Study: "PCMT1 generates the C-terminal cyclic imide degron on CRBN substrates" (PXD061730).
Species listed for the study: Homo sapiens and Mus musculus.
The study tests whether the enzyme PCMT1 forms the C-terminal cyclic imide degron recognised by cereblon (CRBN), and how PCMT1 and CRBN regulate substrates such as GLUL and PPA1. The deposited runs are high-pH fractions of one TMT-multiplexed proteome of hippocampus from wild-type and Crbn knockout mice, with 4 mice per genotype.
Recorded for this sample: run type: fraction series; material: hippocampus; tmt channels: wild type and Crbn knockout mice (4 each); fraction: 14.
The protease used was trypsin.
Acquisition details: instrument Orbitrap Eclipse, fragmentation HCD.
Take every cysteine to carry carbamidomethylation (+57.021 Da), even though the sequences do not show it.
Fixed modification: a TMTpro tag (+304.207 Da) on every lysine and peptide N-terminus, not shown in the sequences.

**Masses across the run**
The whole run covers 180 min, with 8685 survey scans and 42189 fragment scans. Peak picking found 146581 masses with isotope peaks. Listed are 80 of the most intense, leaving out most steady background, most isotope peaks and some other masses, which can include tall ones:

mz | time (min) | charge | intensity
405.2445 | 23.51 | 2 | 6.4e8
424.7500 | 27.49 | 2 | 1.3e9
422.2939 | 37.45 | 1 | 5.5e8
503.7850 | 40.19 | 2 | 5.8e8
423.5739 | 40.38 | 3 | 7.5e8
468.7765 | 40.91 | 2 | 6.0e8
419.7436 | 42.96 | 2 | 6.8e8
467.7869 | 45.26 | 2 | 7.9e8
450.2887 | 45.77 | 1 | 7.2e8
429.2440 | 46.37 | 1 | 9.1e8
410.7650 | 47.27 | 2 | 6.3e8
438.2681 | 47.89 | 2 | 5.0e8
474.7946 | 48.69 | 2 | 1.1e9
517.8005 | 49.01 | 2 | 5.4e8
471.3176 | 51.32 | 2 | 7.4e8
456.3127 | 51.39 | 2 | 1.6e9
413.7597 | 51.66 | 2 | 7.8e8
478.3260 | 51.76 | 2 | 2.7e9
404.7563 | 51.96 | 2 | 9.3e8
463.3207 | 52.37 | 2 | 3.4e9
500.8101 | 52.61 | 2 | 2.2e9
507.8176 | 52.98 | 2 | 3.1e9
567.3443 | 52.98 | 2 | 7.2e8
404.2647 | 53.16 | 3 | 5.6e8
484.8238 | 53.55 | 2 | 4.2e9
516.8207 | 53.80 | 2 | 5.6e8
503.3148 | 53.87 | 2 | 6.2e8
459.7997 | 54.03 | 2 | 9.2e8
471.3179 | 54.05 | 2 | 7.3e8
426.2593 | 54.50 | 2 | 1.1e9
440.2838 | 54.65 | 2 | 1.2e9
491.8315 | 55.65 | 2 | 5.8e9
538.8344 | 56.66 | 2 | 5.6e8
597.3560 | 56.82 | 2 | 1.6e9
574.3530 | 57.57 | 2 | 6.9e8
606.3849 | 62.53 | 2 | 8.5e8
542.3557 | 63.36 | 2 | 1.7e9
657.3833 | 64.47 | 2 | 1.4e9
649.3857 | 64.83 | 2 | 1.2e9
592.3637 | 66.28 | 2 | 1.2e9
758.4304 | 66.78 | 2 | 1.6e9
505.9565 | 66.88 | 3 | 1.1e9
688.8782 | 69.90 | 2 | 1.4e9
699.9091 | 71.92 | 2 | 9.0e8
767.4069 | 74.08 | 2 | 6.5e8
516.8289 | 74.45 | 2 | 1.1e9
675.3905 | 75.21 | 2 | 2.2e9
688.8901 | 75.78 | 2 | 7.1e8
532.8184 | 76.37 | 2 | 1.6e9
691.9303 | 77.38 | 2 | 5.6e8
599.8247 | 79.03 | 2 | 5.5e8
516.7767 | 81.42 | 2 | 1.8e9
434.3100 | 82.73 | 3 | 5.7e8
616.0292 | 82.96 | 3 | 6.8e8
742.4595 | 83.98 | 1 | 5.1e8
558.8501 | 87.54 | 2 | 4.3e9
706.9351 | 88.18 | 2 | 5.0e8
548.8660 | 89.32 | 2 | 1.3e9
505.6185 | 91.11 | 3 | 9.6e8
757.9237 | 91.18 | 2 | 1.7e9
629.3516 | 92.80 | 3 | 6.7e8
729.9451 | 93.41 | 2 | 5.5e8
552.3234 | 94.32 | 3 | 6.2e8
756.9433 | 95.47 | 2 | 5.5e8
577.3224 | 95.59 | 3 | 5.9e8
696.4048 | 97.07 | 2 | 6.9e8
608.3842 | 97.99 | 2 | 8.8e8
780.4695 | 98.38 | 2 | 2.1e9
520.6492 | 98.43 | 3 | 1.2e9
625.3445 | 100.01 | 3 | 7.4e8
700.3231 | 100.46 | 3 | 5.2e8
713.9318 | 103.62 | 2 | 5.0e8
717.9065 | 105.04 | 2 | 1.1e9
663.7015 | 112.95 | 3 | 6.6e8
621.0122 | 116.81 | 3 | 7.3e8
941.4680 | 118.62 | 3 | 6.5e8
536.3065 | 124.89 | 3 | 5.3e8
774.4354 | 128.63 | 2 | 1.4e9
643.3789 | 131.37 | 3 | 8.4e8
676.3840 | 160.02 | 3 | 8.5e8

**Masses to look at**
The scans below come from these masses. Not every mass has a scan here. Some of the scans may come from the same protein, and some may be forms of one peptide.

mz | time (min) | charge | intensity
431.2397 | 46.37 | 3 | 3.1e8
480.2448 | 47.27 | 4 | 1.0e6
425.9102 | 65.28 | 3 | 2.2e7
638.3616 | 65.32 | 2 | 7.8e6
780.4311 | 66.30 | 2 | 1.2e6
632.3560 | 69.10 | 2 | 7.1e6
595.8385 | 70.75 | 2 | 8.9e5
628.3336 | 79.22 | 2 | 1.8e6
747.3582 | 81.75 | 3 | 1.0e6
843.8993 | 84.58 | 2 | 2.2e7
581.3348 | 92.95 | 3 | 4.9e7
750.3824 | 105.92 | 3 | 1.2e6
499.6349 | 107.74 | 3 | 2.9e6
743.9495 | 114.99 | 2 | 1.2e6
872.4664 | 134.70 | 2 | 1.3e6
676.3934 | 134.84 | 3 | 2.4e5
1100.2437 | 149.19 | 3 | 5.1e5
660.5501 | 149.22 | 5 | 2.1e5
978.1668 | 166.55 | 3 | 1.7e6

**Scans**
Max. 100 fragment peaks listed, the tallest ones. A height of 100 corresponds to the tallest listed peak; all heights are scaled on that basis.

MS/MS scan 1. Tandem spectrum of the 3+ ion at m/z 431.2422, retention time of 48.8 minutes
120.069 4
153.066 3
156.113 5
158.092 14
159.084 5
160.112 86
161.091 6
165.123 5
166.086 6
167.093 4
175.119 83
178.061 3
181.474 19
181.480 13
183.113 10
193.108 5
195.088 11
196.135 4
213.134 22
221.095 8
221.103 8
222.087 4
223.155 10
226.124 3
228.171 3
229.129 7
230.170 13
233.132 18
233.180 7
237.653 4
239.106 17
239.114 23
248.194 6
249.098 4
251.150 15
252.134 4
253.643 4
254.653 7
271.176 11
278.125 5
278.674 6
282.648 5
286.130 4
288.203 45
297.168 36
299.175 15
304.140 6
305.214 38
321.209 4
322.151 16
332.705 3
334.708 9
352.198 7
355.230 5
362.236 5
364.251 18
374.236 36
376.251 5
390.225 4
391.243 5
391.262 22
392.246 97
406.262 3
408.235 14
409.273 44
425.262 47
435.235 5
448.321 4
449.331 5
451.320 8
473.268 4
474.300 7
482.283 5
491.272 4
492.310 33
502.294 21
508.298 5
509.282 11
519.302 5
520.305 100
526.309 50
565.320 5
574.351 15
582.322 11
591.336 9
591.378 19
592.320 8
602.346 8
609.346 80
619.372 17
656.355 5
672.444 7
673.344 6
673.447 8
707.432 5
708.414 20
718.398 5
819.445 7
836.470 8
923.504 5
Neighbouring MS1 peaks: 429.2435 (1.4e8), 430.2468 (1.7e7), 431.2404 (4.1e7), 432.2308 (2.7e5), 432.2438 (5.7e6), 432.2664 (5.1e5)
ID: SQVM[Oxidation]THLR
Probability correct: 99%
Peak labels:
* 175.119 = y1
* 288.203 = y2
* 425.262 = y3
* 213.134 = y3++
* 526.309 = y4
* 673.344 = y5
* 392.246 = b1
* 520.305 = b2
* 619.372 = b3
* 158.092 = y1-NH3
* 271.176 = y2-NH3
* 408.235 = y3-NH3
* 508.298 = y4-H2O
* 509.282 = y4-NH3
* 254.653 = y4-H2O++
* 609.346 = y5-CH4SO
* 708.414 = y6-CH4SO
* 836.470 = y7-CH4SO
* 502.294 = b2-H2O
* 602.346 = b3-NH3
* 364.251 = a1
* 492.310 = a2
* 591.378 = a3
* 221.103 = int TH-H2O
* 223.155 = int HL-CO
* 239.114 = int TH
* 251.150 = int HL
* 352.198 = int THL
* 305.214 = intact tag

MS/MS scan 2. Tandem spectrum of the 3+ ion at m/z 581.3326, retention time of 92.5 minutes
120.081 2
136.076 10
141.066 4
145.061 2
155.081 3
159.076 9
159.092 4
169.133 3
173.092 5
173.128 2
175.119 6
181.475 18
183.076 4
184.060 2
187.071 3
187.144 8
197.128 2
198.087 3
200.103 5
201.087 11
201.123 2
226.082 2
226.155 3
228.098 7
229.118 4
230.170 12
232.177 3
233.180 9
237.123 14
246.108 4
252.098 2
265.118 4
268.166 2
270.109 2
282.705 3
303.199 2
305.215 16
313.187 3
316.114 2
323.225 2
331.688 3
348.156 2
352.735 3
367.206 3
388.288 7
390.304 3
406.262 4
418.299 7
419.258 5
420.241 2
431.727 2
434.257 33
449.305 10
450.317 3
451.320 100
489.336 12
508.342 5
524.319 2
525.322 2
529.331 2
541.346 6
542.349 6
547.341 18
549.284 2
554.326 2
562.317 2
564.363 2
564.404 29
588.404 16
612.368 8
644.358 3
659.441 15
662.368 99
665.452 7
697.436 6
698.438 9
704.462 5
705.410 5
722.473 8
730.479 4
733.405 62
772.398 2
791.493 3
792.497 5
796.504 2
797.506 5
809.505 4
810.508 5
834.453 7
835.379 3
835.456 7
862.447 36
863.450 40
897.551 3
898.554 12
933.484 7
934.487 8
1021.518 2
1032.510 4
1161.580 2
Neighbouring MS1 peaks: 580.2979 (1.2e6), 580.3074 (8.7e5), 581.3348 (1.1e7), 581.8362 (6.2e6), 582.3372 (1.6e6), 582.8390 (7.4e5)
ID: ELDAEASGTLK
Probability correct: 99%
Peak labels:
* 451.320 = y1
* 564.404 = y2
* 282.705 = y2++
* 665.452 = y3
* 722.473 = y4
* 809.505 = y5
* 434.257 = b1
* 547.341 = b2
* 662.368 = b3
* 733.405 = b4
* 862.447 = b5
* 933.484 = b6
* 704.462 = y4-H2O
* 352.735 = y4-H2O++
* 791.493 = y5-H2O
* 529.331 = b2-H2O
* 644.358 = b3-H2O
* 406.262 = a1
* 705.410 = a4
* 834.453 = a5
* 141.066 = int AS-H2O
* 145.061 = int SG
* 159.076 = int AS
* 173.092 = int AE-CO
* 183.076 = int AE-H2O
* 187.071 = int DA
* 201.087 = int AE
* 201.123 = int LD-CO
* 228.098 = int SGT-H2O
* 229.118 = int LD
* 246.108 = int SGT
* 316.114 = int DAE
* 305.215 = intact tag
* 835.456 = a5 M+1
* 934.487 = b6 M+1

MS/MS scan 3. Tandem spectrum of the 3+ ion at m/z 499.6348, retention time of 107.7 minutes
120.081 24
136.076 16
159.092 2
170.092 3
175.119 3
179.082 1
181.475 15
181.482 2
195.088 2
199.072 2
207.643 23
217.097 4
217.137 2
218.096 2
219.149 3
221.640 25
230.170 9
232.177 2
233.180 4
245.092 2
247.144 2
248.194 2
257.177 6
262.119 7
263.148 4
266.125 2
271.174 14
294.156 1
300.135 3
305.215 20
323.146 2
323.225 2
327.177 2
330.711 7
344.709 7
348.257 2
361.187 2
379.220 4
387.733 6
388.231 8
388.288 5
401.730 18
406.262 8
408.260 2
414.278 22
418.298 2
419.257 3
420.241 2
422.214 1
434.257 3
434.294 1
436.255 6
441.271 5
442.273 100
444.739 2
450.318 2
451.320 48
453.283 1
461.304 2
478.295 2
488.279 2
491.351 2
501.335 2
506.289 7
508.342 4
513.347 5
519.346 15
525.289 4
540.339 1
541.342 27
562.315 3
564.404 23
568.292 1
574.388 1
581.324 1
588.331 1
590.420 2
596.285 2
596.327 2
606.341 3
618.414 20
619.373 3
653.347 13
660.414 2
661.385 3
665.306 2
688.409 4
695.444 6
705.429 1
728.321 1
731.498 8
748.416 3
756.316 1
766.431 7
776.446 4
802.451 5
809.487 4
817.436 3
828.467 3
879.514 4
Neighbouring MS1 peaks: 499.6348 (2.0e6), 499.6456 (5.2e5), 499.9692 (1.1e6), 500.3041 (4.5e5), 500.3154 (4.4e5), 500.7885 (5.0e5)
ID: HVFNMLK
Probability correct: 99%
Peak labels:
* 451.320 = y1
* 564.404 = y2
* 695.444 = y3
* 809.487 = y4
* 442.273 = b1
* 221.640 = b1++
* 541.342 = b2
* 271.174 = b2++
* 688.409 = b3
* 344.709 = b3++
* 802.451 = b4
* 401.730 = b4++
* 434.294 = y1-NH3
* 414.278 = a1
* 513.347 = a2
* 660.414 = a3
* 219.149 = int VF-CO
* 247.144 = int VF
* 262.119 = int FN
* 361.187 = int VFN
* 120.081 = imm F
* 305.215 = intact tag

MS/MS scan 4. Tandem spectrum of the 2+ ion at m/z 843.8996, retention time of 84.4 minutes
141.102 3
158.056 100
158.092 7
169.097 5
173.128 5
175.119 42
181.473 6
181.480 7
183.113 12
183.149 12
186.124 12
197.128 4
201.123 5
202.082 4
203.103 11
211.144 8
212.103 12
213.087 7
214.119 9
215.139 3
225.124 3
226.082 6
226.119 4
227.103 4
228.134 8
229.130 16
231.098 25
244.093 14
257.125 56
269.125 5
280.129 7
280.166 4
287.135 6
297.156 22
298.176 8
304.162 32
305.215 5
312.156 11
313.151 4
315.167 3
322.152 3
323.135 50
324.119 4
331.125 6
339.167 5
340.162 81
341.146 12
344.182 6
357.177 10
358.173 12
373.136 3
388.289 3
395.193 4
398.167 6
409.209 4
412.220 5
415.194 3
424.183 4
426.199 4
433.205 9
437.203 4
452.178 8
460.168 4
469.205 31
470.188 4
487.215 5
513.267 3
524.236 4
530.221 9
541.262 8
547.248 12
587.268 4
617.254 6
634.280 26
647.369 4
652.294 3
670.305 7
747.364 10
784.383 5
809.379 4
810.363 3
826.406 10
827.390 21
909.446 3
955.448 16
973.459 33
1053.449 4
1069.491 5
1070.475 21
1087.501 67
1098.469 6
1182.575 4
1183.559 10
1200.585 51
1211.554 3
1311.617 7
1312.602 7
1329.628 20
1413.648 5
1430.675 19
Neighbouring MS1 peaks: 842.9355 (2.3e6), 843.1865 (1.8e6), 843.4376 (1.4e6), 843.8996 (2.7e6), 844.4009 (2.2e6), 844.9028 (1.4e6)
ID: unassigned

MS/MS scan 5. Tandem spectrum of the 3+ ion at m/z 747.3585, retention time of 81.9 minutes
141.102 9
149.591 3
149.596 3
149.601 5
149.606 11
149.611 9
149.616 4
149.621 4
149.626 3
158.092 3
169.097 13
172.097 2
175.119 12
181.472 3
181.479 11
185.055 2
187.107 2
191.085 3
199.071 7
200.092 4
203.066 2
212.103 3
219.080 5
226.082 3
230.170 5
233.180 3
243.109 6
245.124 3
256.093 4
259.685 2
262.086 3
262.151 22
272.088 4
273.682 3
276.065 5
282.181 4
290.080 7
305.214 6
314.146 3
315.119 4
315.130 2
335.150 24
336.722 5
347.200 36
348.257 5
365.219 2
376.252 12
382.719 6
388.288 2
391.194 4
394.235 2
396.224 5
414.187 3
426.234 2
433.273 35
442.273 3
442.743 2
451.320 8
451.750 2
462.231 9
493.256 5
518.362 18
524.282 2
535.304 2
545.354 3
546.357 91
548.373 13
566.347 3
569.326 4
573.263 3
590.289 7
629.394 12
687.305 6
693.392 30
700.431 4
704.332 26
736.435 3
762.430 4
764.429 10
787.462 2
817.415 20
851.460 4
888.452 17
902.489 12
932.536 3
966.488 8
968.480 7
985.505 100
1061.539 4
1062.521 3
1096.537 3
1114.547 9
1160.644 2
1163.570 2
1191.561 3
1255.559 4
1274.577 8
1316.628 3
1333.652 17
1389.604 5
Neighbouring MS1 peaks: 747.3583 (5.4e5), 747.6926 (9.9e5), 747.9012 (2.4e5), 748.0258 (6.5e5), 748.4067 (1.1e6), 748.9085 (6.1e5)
ID: AGIM[Oxidation]ASDCEPALNQAESR
Probability correct: 99%
Peak labels:
* 175.119 = y1
* 262.151 = y2
* 391.194 = y3
* 462.231 = y4
* 590.289 = y5
* 704.332 = y6
* 817.415 = y7
* 888.452 = y8
* 985.505 = y9
* 493.256 = y9++
* 1114.547 = y10
* 1274.577 = y11
* 1389.604 = y12
* 376.252 = b1
* 433.273 = b2
* 546.357 = b3
* 693.392 = b4
* 764.429 = b5
* 851.460 = b6
* 966.488 = b7
* 1255.559 = b9
* 158.092 = y1-NH3
* 245.124 = y2-NH3
* 573.263 = y5-NH3
* 687.305 = y6-NH3
* 968.480 = y9-NH3
* 1096.537 = y10-H2O
* 629.394 = b4-CH4SO
* 700.431 = b5-CH4SO
* 787.462 = b6-CH4SO
* 902.489 = b7-CH4SO
* 1062.521 = b8-CH4SO
* 1191.561 = b9-CH4SO
* 348.257 = a1
* 518.362 = a3
* 736.435 = a5
* 141.102 = int PA-CO
* 169.097 = int PA
* 185.055 = int SD-H2O
* 191.085 = int M[Oxidation]A-CO
* 203.066 = int SD
* 219.080 = int M[Oxidation]A
* 243.109 = int NQ
* 262.086 = int CE-CO
* 276.065 = int DC
* 282.181 = int PAL
* 290.080 = int CE
* 314.146 = int NQA
* 396.224 = int PALN
* 524.282 = int PALNQ
* 305.214 = intact tag

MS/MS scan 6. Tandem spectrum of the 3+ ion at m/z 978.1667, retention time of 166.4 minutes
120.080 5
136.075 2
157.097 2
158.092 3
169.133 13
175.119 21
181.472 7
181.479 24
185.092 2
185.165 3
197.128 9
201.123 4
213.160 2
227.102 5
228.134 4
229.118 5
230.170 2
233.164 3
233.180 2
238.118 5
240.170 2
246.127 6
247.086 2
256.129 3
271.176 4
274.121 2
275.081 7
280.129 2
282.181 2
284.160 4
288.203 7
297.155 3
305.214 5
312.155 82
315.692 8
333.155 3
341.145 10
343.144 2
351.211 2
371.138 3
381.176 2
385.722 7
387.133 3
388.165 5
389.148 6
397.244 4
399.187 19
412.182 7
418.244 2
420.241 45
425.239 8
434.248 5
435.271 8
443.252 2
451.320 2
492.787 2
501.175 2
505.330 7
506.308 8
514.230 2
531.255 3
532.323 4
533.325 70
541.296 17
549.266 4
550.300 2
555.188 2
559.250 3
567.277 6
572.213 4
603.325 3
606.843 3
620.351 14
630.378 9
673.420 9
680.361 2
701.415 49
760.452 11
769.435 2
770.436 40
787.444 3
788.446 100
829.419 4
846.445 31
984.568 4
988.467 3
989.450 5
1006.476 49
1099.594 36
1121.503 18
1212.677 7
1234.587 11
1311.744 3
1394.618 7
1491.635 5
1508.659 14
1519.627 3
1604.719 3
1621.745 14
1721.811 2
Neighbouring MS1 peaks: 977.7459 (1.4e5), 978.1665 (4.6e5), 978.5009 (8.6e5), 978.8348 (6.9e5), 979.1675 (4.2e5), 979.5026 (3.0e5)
ID: DLPASPVDLVINCLDCPENAFLR
Probability correct: 99%
Peak labels:
* 175.119 = y1
* 288.203 = y2
* 435.271 = y3
* 506.308 = y4
* 620.351 = y5
* 846.445 = y7
* 1006.476 = y8
* 1121.503 = y9
* 1234.587 = y10
* 1394.618 = y11
* 1508.659 = y12
* 1621.745 = y13
* 420.241 = b1
* 533.325 = b2
* 630.378 = b3
* 701.415 = b4
* 788.446 = b5
* 984.568 = b7
* 1099.594 = b8
* 1212.677 = b9
* 1311.744 = b10
* 158.092 = y1-NH3
* 271.176 = y2-NH3
* 418.244 = y3-NH3
* 603.325 = y5-NH3
* 829.419 = y7-NH3
* 988.467 = y8-H2O
* 989.450 = y8-NH3
* 1491.635 = y12-NH3
* 1604.719 = y13-NH3
* 770.436 = b5-H2O
* 505.330 = a2
* 673.420 = a4
* 760.452 = a5
* 157.097 = int SP-CO
* 169.133 = int PV-CO
* 185.092 = int SP
* 185.165 = int LV-CO
* 197.128 = int PV
* 201.123 = int DL-CO
* 213.160 = int LV
* 227.102 = int PE
* 228.134 = int IN
* 229.118 = int DL
* 238.118 = int PAS-H2O
* 246.127 = int CL-CO
* 247.086 = int NC-CO
* 256.129 = int PAS
* 274.121 = int CL
* 275.081 = int NC
* 282.181 = int LPA
* 284.160 = int SPV
* 312.155 = int PVD
* 333.155 = int NAF
* 341.145 = int PEN
* 387.133 = int CPE
* 388.165 = int INC
* 389.148 = int CLD
* 399.187 = int SPVD
* 412.182 = int PENA
* 425.239 = int PVDL
* 501.175 = int CPEN
* 559.250 = int PENAF
* 567.277 = int PASPVD
* 120.080 = imm F
* 305.214 = intact tag

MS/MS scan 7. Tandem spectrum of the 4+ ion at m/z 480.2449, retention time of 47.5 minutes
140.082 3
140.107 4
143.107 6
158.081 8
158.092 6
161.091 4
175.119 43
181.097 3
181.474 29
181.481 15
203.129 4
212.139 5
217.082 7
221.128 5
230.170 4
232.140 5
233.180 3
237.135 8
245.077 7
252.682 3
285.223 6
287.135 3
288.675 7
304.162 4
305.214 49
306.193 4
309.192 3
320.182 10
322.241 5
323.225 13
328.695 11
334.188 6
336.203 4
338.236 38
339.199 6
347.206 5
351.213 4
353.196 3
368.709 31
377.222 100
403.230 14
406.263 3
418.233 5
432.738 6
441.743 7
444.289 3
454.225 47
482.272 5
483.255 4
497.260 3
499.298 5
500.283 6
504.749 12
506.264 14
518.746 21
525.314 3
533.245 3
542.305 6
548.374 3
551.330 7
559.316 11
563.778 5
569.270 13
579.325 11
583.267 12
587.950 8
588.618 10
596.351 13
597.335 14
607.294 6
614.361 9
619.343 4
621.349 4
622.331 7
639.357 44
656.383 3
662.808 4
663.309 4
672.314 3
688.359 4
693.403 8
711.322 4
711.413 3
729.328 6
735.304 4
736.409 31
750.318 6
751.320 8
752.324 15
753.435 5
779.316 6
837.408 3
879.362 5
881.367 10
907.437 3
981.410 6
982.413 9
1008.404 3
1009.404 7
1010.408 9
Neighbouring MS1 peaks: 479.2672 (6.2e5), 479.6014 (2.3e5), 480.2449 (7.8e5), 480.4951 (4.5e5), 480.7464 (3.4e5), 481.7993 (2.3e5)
ID: RDESDEEPPRVER
Probability correct: 99%
Peak labels:
* 175.119 = y1
* 304.162 = y2
* 403.230 = y3
* 656.383 = y5
* 328.695 = y5++
* 753.435 = y6
* 377.222 = y6++
* 441.743 = y7++
* 506.264 = y8++
* 563.778 = y9++
* 607.294 = y10++
* 729.328 = y12++
* 288.675 = b2++
* 353.196 = b3++
* 907.437 = b5
* 454.225 = b5++
* 518.746 = b6++
* 583.267 = b7++
* 158.092 = y1-NH3
* 287.135 = y2-NH3
* 542.305 = y4-NH3
* 639.357 = y5-NH3
* 320.182 = y5-NH3++
* 736.409 = y6-NH3
* 368.709 = y6-NH3++
* 432.738 = y7-H2O++
* 497.260 = y8-H2O++
* 662.808 = y11-H2O++
* 559.316 = b2-NH3
* 688.359 = b3-NH3
* 217.082 = int ES
* 245.077 = int DE
* 351.213 = int PPR
* 482.272 = int PRVE
* 579.325 = int PPRVE
* 305.214 = intact tag
* 663.309 = y11-H2O++ M+1

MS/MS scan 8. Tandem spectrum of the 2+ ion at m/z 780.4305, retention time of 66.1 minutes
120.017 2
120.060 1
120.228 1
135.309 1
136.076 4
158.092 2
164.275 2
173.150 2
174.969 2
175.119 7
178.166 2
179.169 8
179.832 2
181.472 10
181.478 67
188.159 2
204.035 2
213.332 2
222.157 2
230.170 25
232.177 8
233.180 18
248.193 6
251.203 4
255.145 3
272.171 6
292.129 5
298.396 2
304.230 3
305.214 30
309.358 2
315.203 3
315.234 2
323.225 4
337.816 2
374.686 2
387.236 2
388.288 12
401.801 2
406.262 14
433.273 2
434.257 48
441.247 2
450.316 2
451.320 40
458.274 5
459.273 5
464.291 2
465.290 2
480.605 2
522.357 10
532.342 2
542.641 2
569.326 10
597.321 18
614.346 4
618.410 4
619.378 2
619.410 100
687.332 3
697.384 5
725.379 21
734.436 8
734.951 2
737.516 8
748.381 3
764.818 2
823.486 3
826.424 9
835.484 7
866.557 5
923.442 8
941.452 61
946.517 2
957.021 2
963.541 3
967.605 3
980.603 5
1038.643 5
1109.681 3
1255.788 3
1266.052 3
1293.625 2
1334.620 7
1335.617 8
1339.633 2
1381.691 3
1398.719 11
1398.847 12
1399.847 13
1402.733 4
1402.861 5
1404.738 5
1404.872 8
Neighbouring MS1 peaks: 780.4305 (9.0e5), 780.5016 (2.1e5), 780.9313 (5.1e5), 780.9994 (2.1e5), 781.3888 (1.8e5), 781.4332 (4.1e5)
ID: EYQTDPAK
Probability correct: 99%
Peak labels:
* 451.320 = y1
* 522.357 = y2
* 619.410 = y3
* 734.436 = y4
* 835.484 = y5
* 963.541 = y6
* 434.257 = b1
* 597.321 = b2
* 725.379 = b3
* 826.424 = b4
* 941.452 = b5
* 946.517 = y6-NH3
* 923.442 = b5-H2O
* 406.262 = a1
* 569.326 = a2
* 697.384 = a3
* 292.129 = int YQ
* 136.076 = imm Y
* 305.214 = intact tag

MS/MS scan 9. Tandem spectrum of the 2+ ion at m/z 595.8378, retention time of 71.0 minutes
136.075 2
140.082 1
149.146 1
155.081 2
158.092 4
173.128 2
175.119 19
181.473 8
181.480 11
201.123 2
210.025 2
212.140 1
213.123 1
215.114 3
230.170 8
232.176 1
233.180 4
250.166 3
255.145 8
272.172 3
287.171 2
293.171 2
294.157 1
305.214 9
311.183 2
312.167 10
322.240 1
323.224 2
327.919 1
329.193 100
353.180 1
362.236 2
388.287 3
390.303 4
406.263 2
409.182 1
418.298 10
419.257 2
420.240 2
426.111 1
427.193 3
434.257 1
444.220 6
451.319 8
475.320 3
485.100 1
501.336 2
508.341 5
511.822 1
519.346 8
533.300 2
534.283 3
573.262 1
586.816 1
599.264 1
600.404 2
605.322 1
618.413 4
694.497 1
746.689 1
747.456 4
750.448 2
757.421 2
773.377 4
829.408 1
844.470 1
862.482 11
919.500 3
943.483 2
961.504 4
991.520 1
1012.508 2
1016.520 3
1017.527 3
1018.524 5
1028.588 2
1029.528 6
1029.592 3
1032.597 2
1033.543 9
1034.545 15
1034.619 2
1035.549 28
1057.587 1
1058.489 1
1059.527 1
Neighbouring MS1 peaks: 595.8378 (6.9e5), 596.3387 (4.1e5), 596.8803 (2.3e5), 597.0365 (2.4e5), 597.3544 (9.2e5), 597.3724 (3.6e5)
ID: LTVEDGPR
Probability correct: 99%
Peak labels:
* 175.119 = y1
* 272.172 = y2
* 329.193 = y3
* 444.220 = y4
* 573.262 = y5
* 773.377 = y7
* 418.298 = b1
* 519.346 = b2
* 618.413 = b3
* 747.456 = b4
* 862.482 = b5
* 919.500 = b6
* 158.092 = y1-NH3
* 255.145 = y2-NH3
* 311.183 = y3-H2O
* 312.167 = y3-NH3
* 427.193 = y4-NH3
* 501.336 = b2-H2O
* 600.404 = b3-H2O
* 844.470 = b5-H2O
* 390.303 = a1
* 155.081 = int GP
* 173.128 = int TV-CO
* 201.123 = int TV
* 305.214 = intact tag

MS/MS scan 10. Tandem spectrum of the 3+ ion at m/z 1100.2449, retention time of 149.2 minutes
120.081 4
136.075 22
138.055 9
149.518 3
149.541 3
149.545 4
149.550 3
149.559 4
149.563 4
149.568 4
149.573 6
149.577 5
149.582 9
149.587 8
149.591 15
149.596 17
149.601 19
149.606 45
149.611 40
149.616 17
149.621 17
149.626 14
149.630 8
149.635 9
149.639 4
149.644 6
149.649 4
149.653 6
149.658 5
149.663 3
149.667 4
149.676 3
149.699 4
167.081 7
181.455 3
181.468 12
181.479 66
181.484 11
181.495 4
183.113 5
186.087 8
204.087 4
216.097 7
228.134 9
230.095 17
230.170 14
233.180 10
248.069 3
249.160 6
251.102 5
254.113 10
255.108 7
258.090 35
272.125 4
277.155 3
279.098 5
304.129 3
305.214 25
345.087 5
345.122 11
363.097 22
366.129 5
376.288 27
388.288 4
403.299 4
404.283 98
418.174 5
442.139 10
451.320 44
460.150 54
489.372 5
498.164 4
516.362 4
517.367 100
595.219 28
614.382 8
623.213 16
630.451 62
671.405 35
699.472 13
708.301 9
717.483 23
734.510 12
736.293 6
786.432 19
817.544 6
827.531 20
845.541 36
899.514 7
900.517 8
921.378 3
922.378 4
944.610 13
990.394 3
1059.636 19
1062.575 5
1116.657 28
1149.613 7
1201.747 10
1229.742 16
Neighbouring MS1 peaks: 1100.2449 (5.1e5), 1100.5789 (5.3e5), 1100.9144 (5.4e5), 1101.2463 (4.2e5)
ID: VILSQVDGIPCSDYINASYIDGYK
Probability correct: 99%
Peak labels:
* 451.320 = y1
* 614.382 = y2
* 671.405 = y3
* 786.432 = y4
* 899.514 = y5
* 1062.575 = y6
* 1149.613 = y7
* 404.283 = b1
* 517.367 = b2
* 630.451 = b3
* 717.483 = b4
* 845.541 = b5
* 944.610 = b6
* 1059.636 = b7
* 1116.657 = b8
* 1229.742 = b9
* 699.472 = b4-H2O
* 827.531 = b5-H2O
* 376.288 = a1
* 489.372 = a2
* 817.544 = a5
* 1201.747 = a9
* 186.087 = int NA
* 216.097 = int SQ
* 228.134 = int QV
* 230.095 = int PC-CO
* 248.069 = int CS
* 249.160 = int YI-CO
* 251.102 = int SY
* 258.090 = int PC
* 272.125 = int VDG
* 277.155 = int YI
* 279.098 = int DY
* 345.087 = int CSD-H2O
* 345.122 = int PCS
* 363.097 = int CSD
* 366.129 = int SDY
* 460.150 = int PCSD
* 623.213 = int PCSDY
* 736.293 = int PCSDYI
* 136.075 = imm Y
* 305.214 = intact tag
* 900.517 = y5 M+1

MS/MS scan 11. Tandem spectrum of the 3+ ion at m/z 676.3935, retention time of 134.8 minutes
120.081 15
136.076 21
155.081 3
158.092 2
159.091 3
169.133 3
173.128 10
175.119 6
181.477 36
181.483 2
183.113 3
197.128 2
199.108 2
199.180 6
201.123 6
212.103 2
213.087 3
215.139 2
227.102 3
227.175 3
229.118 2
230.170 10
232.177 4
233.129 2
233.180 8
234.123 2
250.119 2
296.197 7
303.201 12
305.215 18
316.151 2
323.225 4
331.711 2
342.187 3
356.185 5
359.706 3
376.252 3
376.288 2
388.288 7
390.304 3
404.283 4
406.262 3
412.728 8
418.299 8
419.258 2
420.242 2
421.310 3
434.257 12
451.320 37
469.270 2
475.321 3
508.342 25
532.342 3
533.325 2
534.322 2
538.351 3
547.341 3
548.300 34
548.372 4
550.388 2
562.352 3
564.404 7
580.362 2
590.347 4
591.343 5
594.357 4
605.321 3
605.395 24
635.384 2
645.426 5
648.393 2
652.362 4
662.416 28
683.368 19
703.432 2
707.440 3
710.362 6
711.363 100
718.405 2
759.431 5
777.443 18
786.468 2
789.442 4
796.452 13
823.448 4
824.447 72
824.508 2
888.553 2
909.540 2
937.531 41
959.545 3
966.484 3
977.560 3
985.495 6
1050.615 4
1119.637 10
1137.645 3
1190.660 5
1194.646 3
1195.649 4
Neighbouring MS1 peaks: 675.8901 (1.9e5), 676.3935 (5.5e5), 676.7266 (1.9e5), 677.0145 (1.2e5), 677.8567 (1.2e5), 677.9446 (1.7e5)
ID: ENYILLSIDGPGK
Probability correct: 99%
Peak labels:
* 451.320 = y1
* 508.342 = y2
* 605.395 = y3
* 303.201 = y3++
* 662.416 = y4
* 331.711 = y4++
* 777.443 = y5
* 977.560 = y7
* 434.257 = b1
* 548.300 = b2
* 711.363 = b3
* 824.447 = b4
* 937.531 = b5
* 1050.615 = b6
* 1137.645 = b7
* 759.431 = y5-H2O
* 959.545 = y7-H2O
* 1119.637 = b7-H2O
* 406.262 = a1
* 683.368 = a3
* 796.452 = a4
* 909.540 = a5
* 155.081 = int GP
* 173.128 = int LS-CO
* 183.113 = int LS-H2O
* 199.180 = int IL-CO
* 201.123 = int LS
* 212.103 = int GPG
* 227.175 = int IL
* 229.118 = int ID
* 316.151 = int SID
* 136.076 = imm Y
* 305.215 = intact tag

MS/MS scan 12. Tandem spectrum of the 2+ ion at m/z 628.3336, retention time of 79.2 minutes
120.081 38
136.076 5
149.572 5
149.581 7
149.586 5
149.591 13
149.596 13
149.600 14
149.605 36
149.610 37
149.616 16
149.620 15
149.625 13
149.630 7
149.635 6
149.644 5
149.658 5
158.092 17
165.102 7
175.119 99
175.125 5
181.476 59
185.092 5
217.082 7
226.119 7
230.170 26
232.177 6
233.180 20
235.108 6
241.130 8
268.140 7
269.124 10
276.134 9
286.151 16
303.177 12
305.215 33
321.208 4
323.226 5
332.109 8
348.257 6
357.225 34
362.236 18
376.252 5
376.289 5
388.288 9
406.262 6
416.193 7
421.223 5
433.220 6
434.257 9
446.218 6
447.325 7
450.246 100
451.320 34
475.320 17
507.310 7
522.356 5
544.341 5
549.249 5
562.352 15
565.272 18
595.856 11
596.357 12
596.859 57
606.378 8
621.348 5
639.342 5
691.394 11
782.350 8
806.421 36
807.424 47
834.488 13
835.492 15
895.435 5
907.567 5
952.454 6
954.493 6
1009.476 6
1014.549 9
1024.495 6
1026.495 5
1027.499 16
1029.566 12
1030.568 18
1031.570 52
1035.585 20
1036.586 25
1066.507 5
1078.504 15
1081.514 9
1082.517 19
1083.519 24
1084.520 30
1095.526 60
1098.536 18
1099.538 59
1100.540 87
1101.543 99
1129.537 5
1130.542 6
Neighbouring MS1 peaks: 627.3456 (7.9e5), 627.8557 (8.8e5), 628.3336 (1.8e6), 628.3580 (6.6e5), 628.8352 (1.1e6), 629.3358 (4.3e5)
ID: GLSEDFQR
Probability correct: 99%
Peak labels:
* 175.119 = y1
* 303.177 = y2
* 450.246 = y3
* 565.272 = y4
* 362.236 = b1
* 475.320 = b2
* 562.352 = b3
* 691.394 = b4
* 806.421 = b5
* 158.092 = y1-NH3
* 286.151 = y2-NH3
* 433.220 = y3-NH3
* 544.341 = b3-H2O
* 447.325 = a2
* 332.109 = int SED
* 120.081 = imm F
* 305.215 = intact tag

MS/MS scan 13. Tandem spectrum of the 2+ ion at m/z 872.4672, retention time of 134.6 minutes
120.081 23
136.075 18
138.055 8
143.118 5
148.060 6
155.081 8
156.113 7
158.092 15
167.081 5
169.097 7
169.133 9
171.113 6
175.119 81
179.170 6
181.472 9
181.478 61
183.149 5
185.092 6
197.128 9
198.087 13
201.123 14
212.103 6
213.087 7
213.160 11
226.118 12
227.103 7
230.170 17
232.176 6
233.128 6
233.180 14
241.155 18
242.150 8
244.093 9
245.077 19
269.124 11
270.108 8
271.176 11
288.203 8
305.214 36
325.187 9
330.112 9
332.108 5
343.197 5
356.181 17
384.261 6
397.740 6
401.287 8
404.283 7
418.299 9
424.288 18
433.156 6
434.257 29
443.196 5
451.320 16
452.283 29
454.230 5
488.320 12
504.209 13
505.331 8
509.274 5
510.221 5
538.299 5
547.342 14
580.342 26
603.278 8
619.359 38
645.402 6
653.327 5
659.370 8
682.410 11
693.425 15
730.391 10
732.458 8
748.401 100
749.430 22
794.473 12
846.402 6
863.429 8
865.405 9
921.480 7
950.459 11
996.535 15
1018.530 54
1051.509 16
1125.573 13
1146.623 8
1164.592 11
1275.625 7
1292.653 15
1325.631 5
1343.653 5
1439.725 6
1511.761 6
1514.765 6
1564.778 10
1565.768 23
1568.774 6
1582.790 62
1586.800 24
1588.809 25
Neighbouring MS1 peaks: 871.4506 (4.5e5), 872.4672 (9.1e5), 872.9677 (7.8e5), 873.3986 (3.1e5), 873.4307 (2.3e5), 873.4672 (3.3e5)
ID: FQLTSDEMSLLR
Probability correct: 99%
Peak labels:
* 175.119 = y1
* 288.203 = y2
* 401.287 = y3
* 488.320 = y4
* 619.359 = y5
* 748.401 = y6
* 863.429 = y7
* 950.459 = y8
* 1051.509 = y9
* 1164.592 = y10
* 1292.653 = y11
* 452.283 = b1
* 580.342 = b2
* 693.425 = b3
* 794.473 = b4
* 996.535 = b6
* 1125.573 = b7
* 1343.653 = b9
* 158.092 = y1-NH3
* 271.176 = y2-NH3
* 384.261 = y3-NH3
* 730.391 = y6-H2O
* 846.402 = y7-NH3
* 1275.625 = y11-NH3
* 1325.631 = b9-H2O
* 424.288 = a1
* 325.187 = int QLT-H2O
* 332.108 = int SDE
* 343.197 = int QLT
* 433.156 = int TSDE
* 120.081 = imm F
* 305.214 = intact tag

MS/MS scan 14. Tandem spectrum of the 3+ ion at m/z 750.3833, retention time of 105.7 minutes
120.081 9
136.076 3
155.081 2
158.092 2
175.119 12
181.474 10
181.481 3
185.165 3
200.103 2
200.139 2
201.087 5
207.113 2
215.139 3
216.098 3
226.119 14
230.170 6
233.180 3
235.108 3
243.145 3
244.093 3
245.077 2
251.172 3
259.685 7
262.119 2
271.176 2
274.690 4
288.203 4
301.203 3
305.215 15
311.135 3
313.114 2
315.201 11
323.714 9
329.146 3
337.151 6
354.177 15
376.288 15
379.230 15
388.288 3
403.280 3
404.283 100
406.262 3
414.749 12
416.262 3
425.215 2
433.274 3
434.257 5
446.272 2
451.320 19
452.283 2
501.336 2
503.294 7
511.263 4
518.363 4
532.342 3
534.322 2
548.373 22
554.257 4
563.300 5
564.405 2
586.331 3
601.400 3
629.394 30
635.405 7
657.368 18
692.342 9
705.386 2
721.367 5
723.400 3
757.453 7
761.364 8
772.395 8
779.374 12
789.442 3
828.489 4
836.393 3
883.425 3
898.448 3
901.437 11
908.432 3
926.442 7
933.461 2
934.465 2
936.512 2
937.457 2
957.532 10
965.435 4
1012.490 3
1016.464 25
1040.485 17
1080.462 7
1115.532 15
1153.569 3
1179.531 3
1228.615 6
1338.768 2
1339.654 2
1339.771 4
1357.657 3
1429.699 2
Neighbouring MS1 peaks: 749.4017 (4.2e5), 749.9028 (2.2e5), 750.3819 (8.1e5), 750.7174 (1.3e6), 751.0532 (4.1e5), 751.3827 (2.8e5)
ID: VPQQAELVDEDAM[Oxidation]SQIR
Probability correct: 99%
Peak labels:
* 175.119 = y1
* 288.203 = y2
* 416.262 = y3
* 503.294 = y4
* 721.367 = y6
* 836.393 = y7
* 965.435 = y8
* 1080.462 = y9
* 1179.531 = y10
* 404.283 = b1
* 501.336 = b2
* 629.394 = b3
* 757.453 = b4
* 828.489 = b5
* 957.532 = b6
* 158.092 = y1-NH3
* 271.176 = y2-NH3
* 243.145 = y4-H2O++
* 586.331 = y5-CH4SO
* 657.368 = y6-CH4SO
* 772.395 = y7-CH4SO
* 901.437 = y8-CH4SO
* 1016.464 = y9-CH4SO
* 1115.532 = y10-CH4SO
* 1228.615 = y11-CH4SO
* 1357.657 = y12-CH4SO
* 376.288 = a1
* 601.400 = a3
* 311.135 = int QAE-H2O
* 329.146 = int QAE
* 354.177 = int PQQ
* 425.215 = int PQQA
* 554.257 = int PQQAE
* 305.215 = intact tag

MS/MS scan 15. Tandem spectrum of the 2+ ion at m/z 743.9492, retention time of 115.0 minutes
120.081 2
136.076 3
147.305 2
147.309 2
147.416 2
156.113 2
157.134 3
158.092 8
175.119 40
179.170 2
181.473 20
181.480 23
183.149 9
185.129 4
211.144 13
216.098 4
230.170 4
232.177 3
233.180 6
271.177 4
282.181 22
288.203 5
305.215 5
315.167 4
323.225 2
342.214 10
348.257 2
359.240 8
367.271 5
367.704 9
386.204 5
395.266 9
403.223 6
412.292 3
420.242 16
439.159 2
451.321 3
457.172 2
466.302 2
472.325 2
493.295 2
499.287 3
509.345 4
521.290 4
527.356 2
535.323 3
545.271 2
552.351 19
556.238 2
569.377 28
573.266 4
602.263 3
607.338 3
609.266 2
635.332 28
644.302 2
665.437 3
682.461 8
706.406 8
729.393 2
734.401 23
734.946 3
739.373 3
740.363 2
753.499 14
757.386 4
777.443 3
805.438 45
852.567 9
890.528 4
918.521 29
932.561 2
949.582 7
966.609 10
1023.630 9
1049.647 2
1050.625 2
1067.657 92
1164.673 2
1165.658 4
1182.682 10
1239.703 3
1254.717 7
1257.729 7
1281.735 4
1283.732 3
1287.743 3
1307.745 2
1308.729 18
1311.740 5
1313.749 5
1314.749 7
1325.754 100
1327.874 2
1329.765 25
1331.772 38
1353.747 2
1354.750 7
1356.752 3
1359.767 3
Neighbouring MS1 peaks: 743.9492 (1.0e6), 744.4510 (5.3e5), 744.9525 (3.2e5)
ID: DTNVALPLALR
Probability correct: 99%
Peak labels:
* 175.119 = y1
* 288.203 = y2
* 359.240 = y3
* 472.325 = y4
* 569.377 = y5
* 682.461 = y6
* 753.499 = y7
* 852.567 = y8
* 966.609 = y9
* 1067.657 = y10
* 420.242 = b1
* 521.290 = b2
* 635.332 = b3
* 734.401 = b4
* 805.438 = b5
* 918.521 = b6
* 158.092 = y1-NH3
* 271.177 = y2-NH3
* 342.214 = y3-NH3
* 552.351 = y5-NH3
* 665.437 = y6-NH3
* 949.582 = y9-NH3
* 1049.647 = y10-H2O
* 1050.625 = y10-NH3
* 493.295 = a2
* 607.338 = a3
* 706.406 = a4
* 777.443 = a5
* 890.528 = a6
* 734.946 = p-H2O++
* 157.134 = int AL-CO
* 183.149 = int LP-CO
* 185.129 = int AL
* 211.144 = int LP
* 216.098 = int TN
* 282.181 = int ALP
* 315.167 = int TNV
* 386.204 = int TNVA
* 395.266 = int ALPL
* 305.215 = intact tag

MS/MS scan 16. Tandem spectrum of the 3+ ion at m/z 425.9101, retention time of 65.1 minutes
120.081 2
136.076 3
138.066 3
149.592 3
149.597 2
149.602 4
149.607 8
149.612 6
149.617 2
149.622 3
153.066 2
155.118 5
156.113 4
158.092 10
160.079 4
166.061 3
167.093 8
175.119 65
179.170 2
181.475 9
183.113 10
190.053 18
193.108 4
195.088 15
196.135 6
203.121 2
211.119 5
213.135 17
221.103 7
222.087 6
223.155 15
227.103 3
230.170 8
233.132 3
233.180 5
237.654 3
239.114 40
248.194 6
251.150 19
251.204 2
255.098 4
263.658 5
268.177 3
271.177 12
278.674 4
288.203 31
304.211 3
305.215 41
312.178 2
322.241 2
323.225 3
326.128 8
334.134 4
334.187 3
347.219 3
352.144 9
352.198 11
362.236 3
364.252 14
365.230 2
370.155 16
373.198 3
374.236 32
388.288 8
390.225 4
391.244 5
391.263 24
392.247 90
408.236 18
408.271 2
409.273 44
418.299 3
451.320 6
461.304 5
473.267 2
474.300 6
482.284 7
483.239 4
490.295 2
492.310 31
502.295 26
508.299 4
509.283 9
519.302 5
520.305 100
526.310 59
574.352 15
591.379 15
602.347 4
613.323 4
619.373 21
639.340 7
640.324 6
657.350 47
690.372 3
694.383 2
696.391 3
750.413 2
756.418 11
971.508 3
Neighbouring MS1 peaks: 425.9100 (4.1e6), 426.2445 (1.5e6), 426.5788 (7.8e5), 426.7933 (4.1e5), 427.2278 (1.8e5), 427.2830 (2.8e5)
Relative to scan 1, this peptide measures about 16.00 Da lighter. Recurring here: scan 1's b1, b2, b3, y1, y2, y3++ and y4. Moved by the same mass: that scan's y5 to 657.350.
ID: SQVMTHLR
Probability correct: 99%
Peak labels:
* 175.119 = y1
* 288.203 = y2
* 213.135 = y3++
* 526.310 = y4
* 263.658 = y4++
* 657.350 = y5
* 756.418 = y6
* 392.247 = b1
* 520.305 = b2
* 619.373 = b3
* 750.413 = b4
* 158.092 = y1-NH3
* 271.177 = y2-NH3
* 408.236 = y3-NH3
* 508.299 = y4-H2O
* 509.283 = y4-NH3
* 639.340 = y5-H2O
* 640.324 = y5-NH3
* 502.295 = b2-H2O
* 602.347 = b3-NH3
* 364.252 = a1
* 492.310 = a2
* 591.379 = a3
* 211.119 = int TH-CO
* 221.103 = int TH-H2O
* 223.155 = int HL-CO
* 239.114 = int TH
* 251.150 = int HL
* 334.187 = int THL-H2O
* 352.144 = int MTH-H2O
* 352.198 = int THL
* 370.155 = int MTH
* 483.239 = int MTHL
* 305.215 = intact tag

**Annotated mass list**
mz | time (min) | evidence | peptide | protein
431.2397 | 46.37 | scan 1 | SQVM[Oxidation]THLR | App
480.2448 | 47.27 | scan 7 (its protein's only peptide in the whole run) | RDESDEEPPRVER | RIKEN cDNA 2900026A02 gene (A0A1B0GR85) (rests on one peptide)
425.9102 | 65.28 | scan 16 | SQVMTHLR | App
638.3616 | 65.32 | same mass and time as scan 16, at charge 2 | SQVMTHLR | App
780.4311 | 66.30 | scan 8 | EYQTDPAK | Unc13a
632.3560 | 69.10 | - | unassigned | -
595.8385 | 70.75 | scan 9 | LTVEDGPR | Ncdn
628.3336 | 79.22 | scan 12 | GLSEDFQR | Ncdn
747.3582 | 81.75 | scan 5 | AGIM[Oxidation]ASDCEPALNQAESR | Ncdn
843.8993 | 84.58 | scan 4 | unassigned | -
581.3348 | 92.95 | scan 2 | ELDAEASGTLK | Unc13a
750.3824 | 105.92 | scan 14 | VPQQAELVDEDAM[Oxidation]SQIR | Katnb1
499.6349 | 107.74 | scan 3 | HVFNMLK | App
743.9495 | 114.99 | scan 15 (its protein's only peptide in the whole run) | DTNVALPLALR | Ap5z1 (rests on one peptide)
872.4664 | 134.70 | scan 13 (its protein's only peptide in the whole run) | FQLTSDEMSLLR | Cog6 (rests on one peptide)
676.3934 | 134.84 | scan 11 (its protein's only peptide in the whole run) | ENYILLSIDGPGK | Phykpl (rests on one peptide)
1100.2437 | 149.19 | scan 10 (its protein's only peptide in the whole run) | VILSQVDGIPCSDYINASYIDGYK | Ptpre (rests on one peptide)
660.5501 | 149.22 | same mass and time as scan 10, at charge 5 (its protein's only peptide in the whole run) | VILSQVDGIPCSDYINASYIDGYK | Ptpre (rests on one peptide)
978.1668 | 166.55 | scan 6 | DLPASPVDLVINCLDCPENAFLR | Edc3

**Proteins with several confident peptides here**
- Scans 1, 3 and 16: 2 peptides of Amyloid-beta precursor protein (App, P12023). These scans cover residues 489-495 and 528-535 of its 770 residues.
- Scans 2 and 8: 2 peptides of Protein unc-13 homolog A (Unc13a, Q4KUS2). These scans cover residues 1031-1038 and 1286-1296 of its 1712 residues.
- Scans 5, 9 and 12: 3 peptides of Neurochondrin (Ncdn, Q9Z0E0). These scans cover residues 15-32, 224-231 and 471-478 of its 729 residues.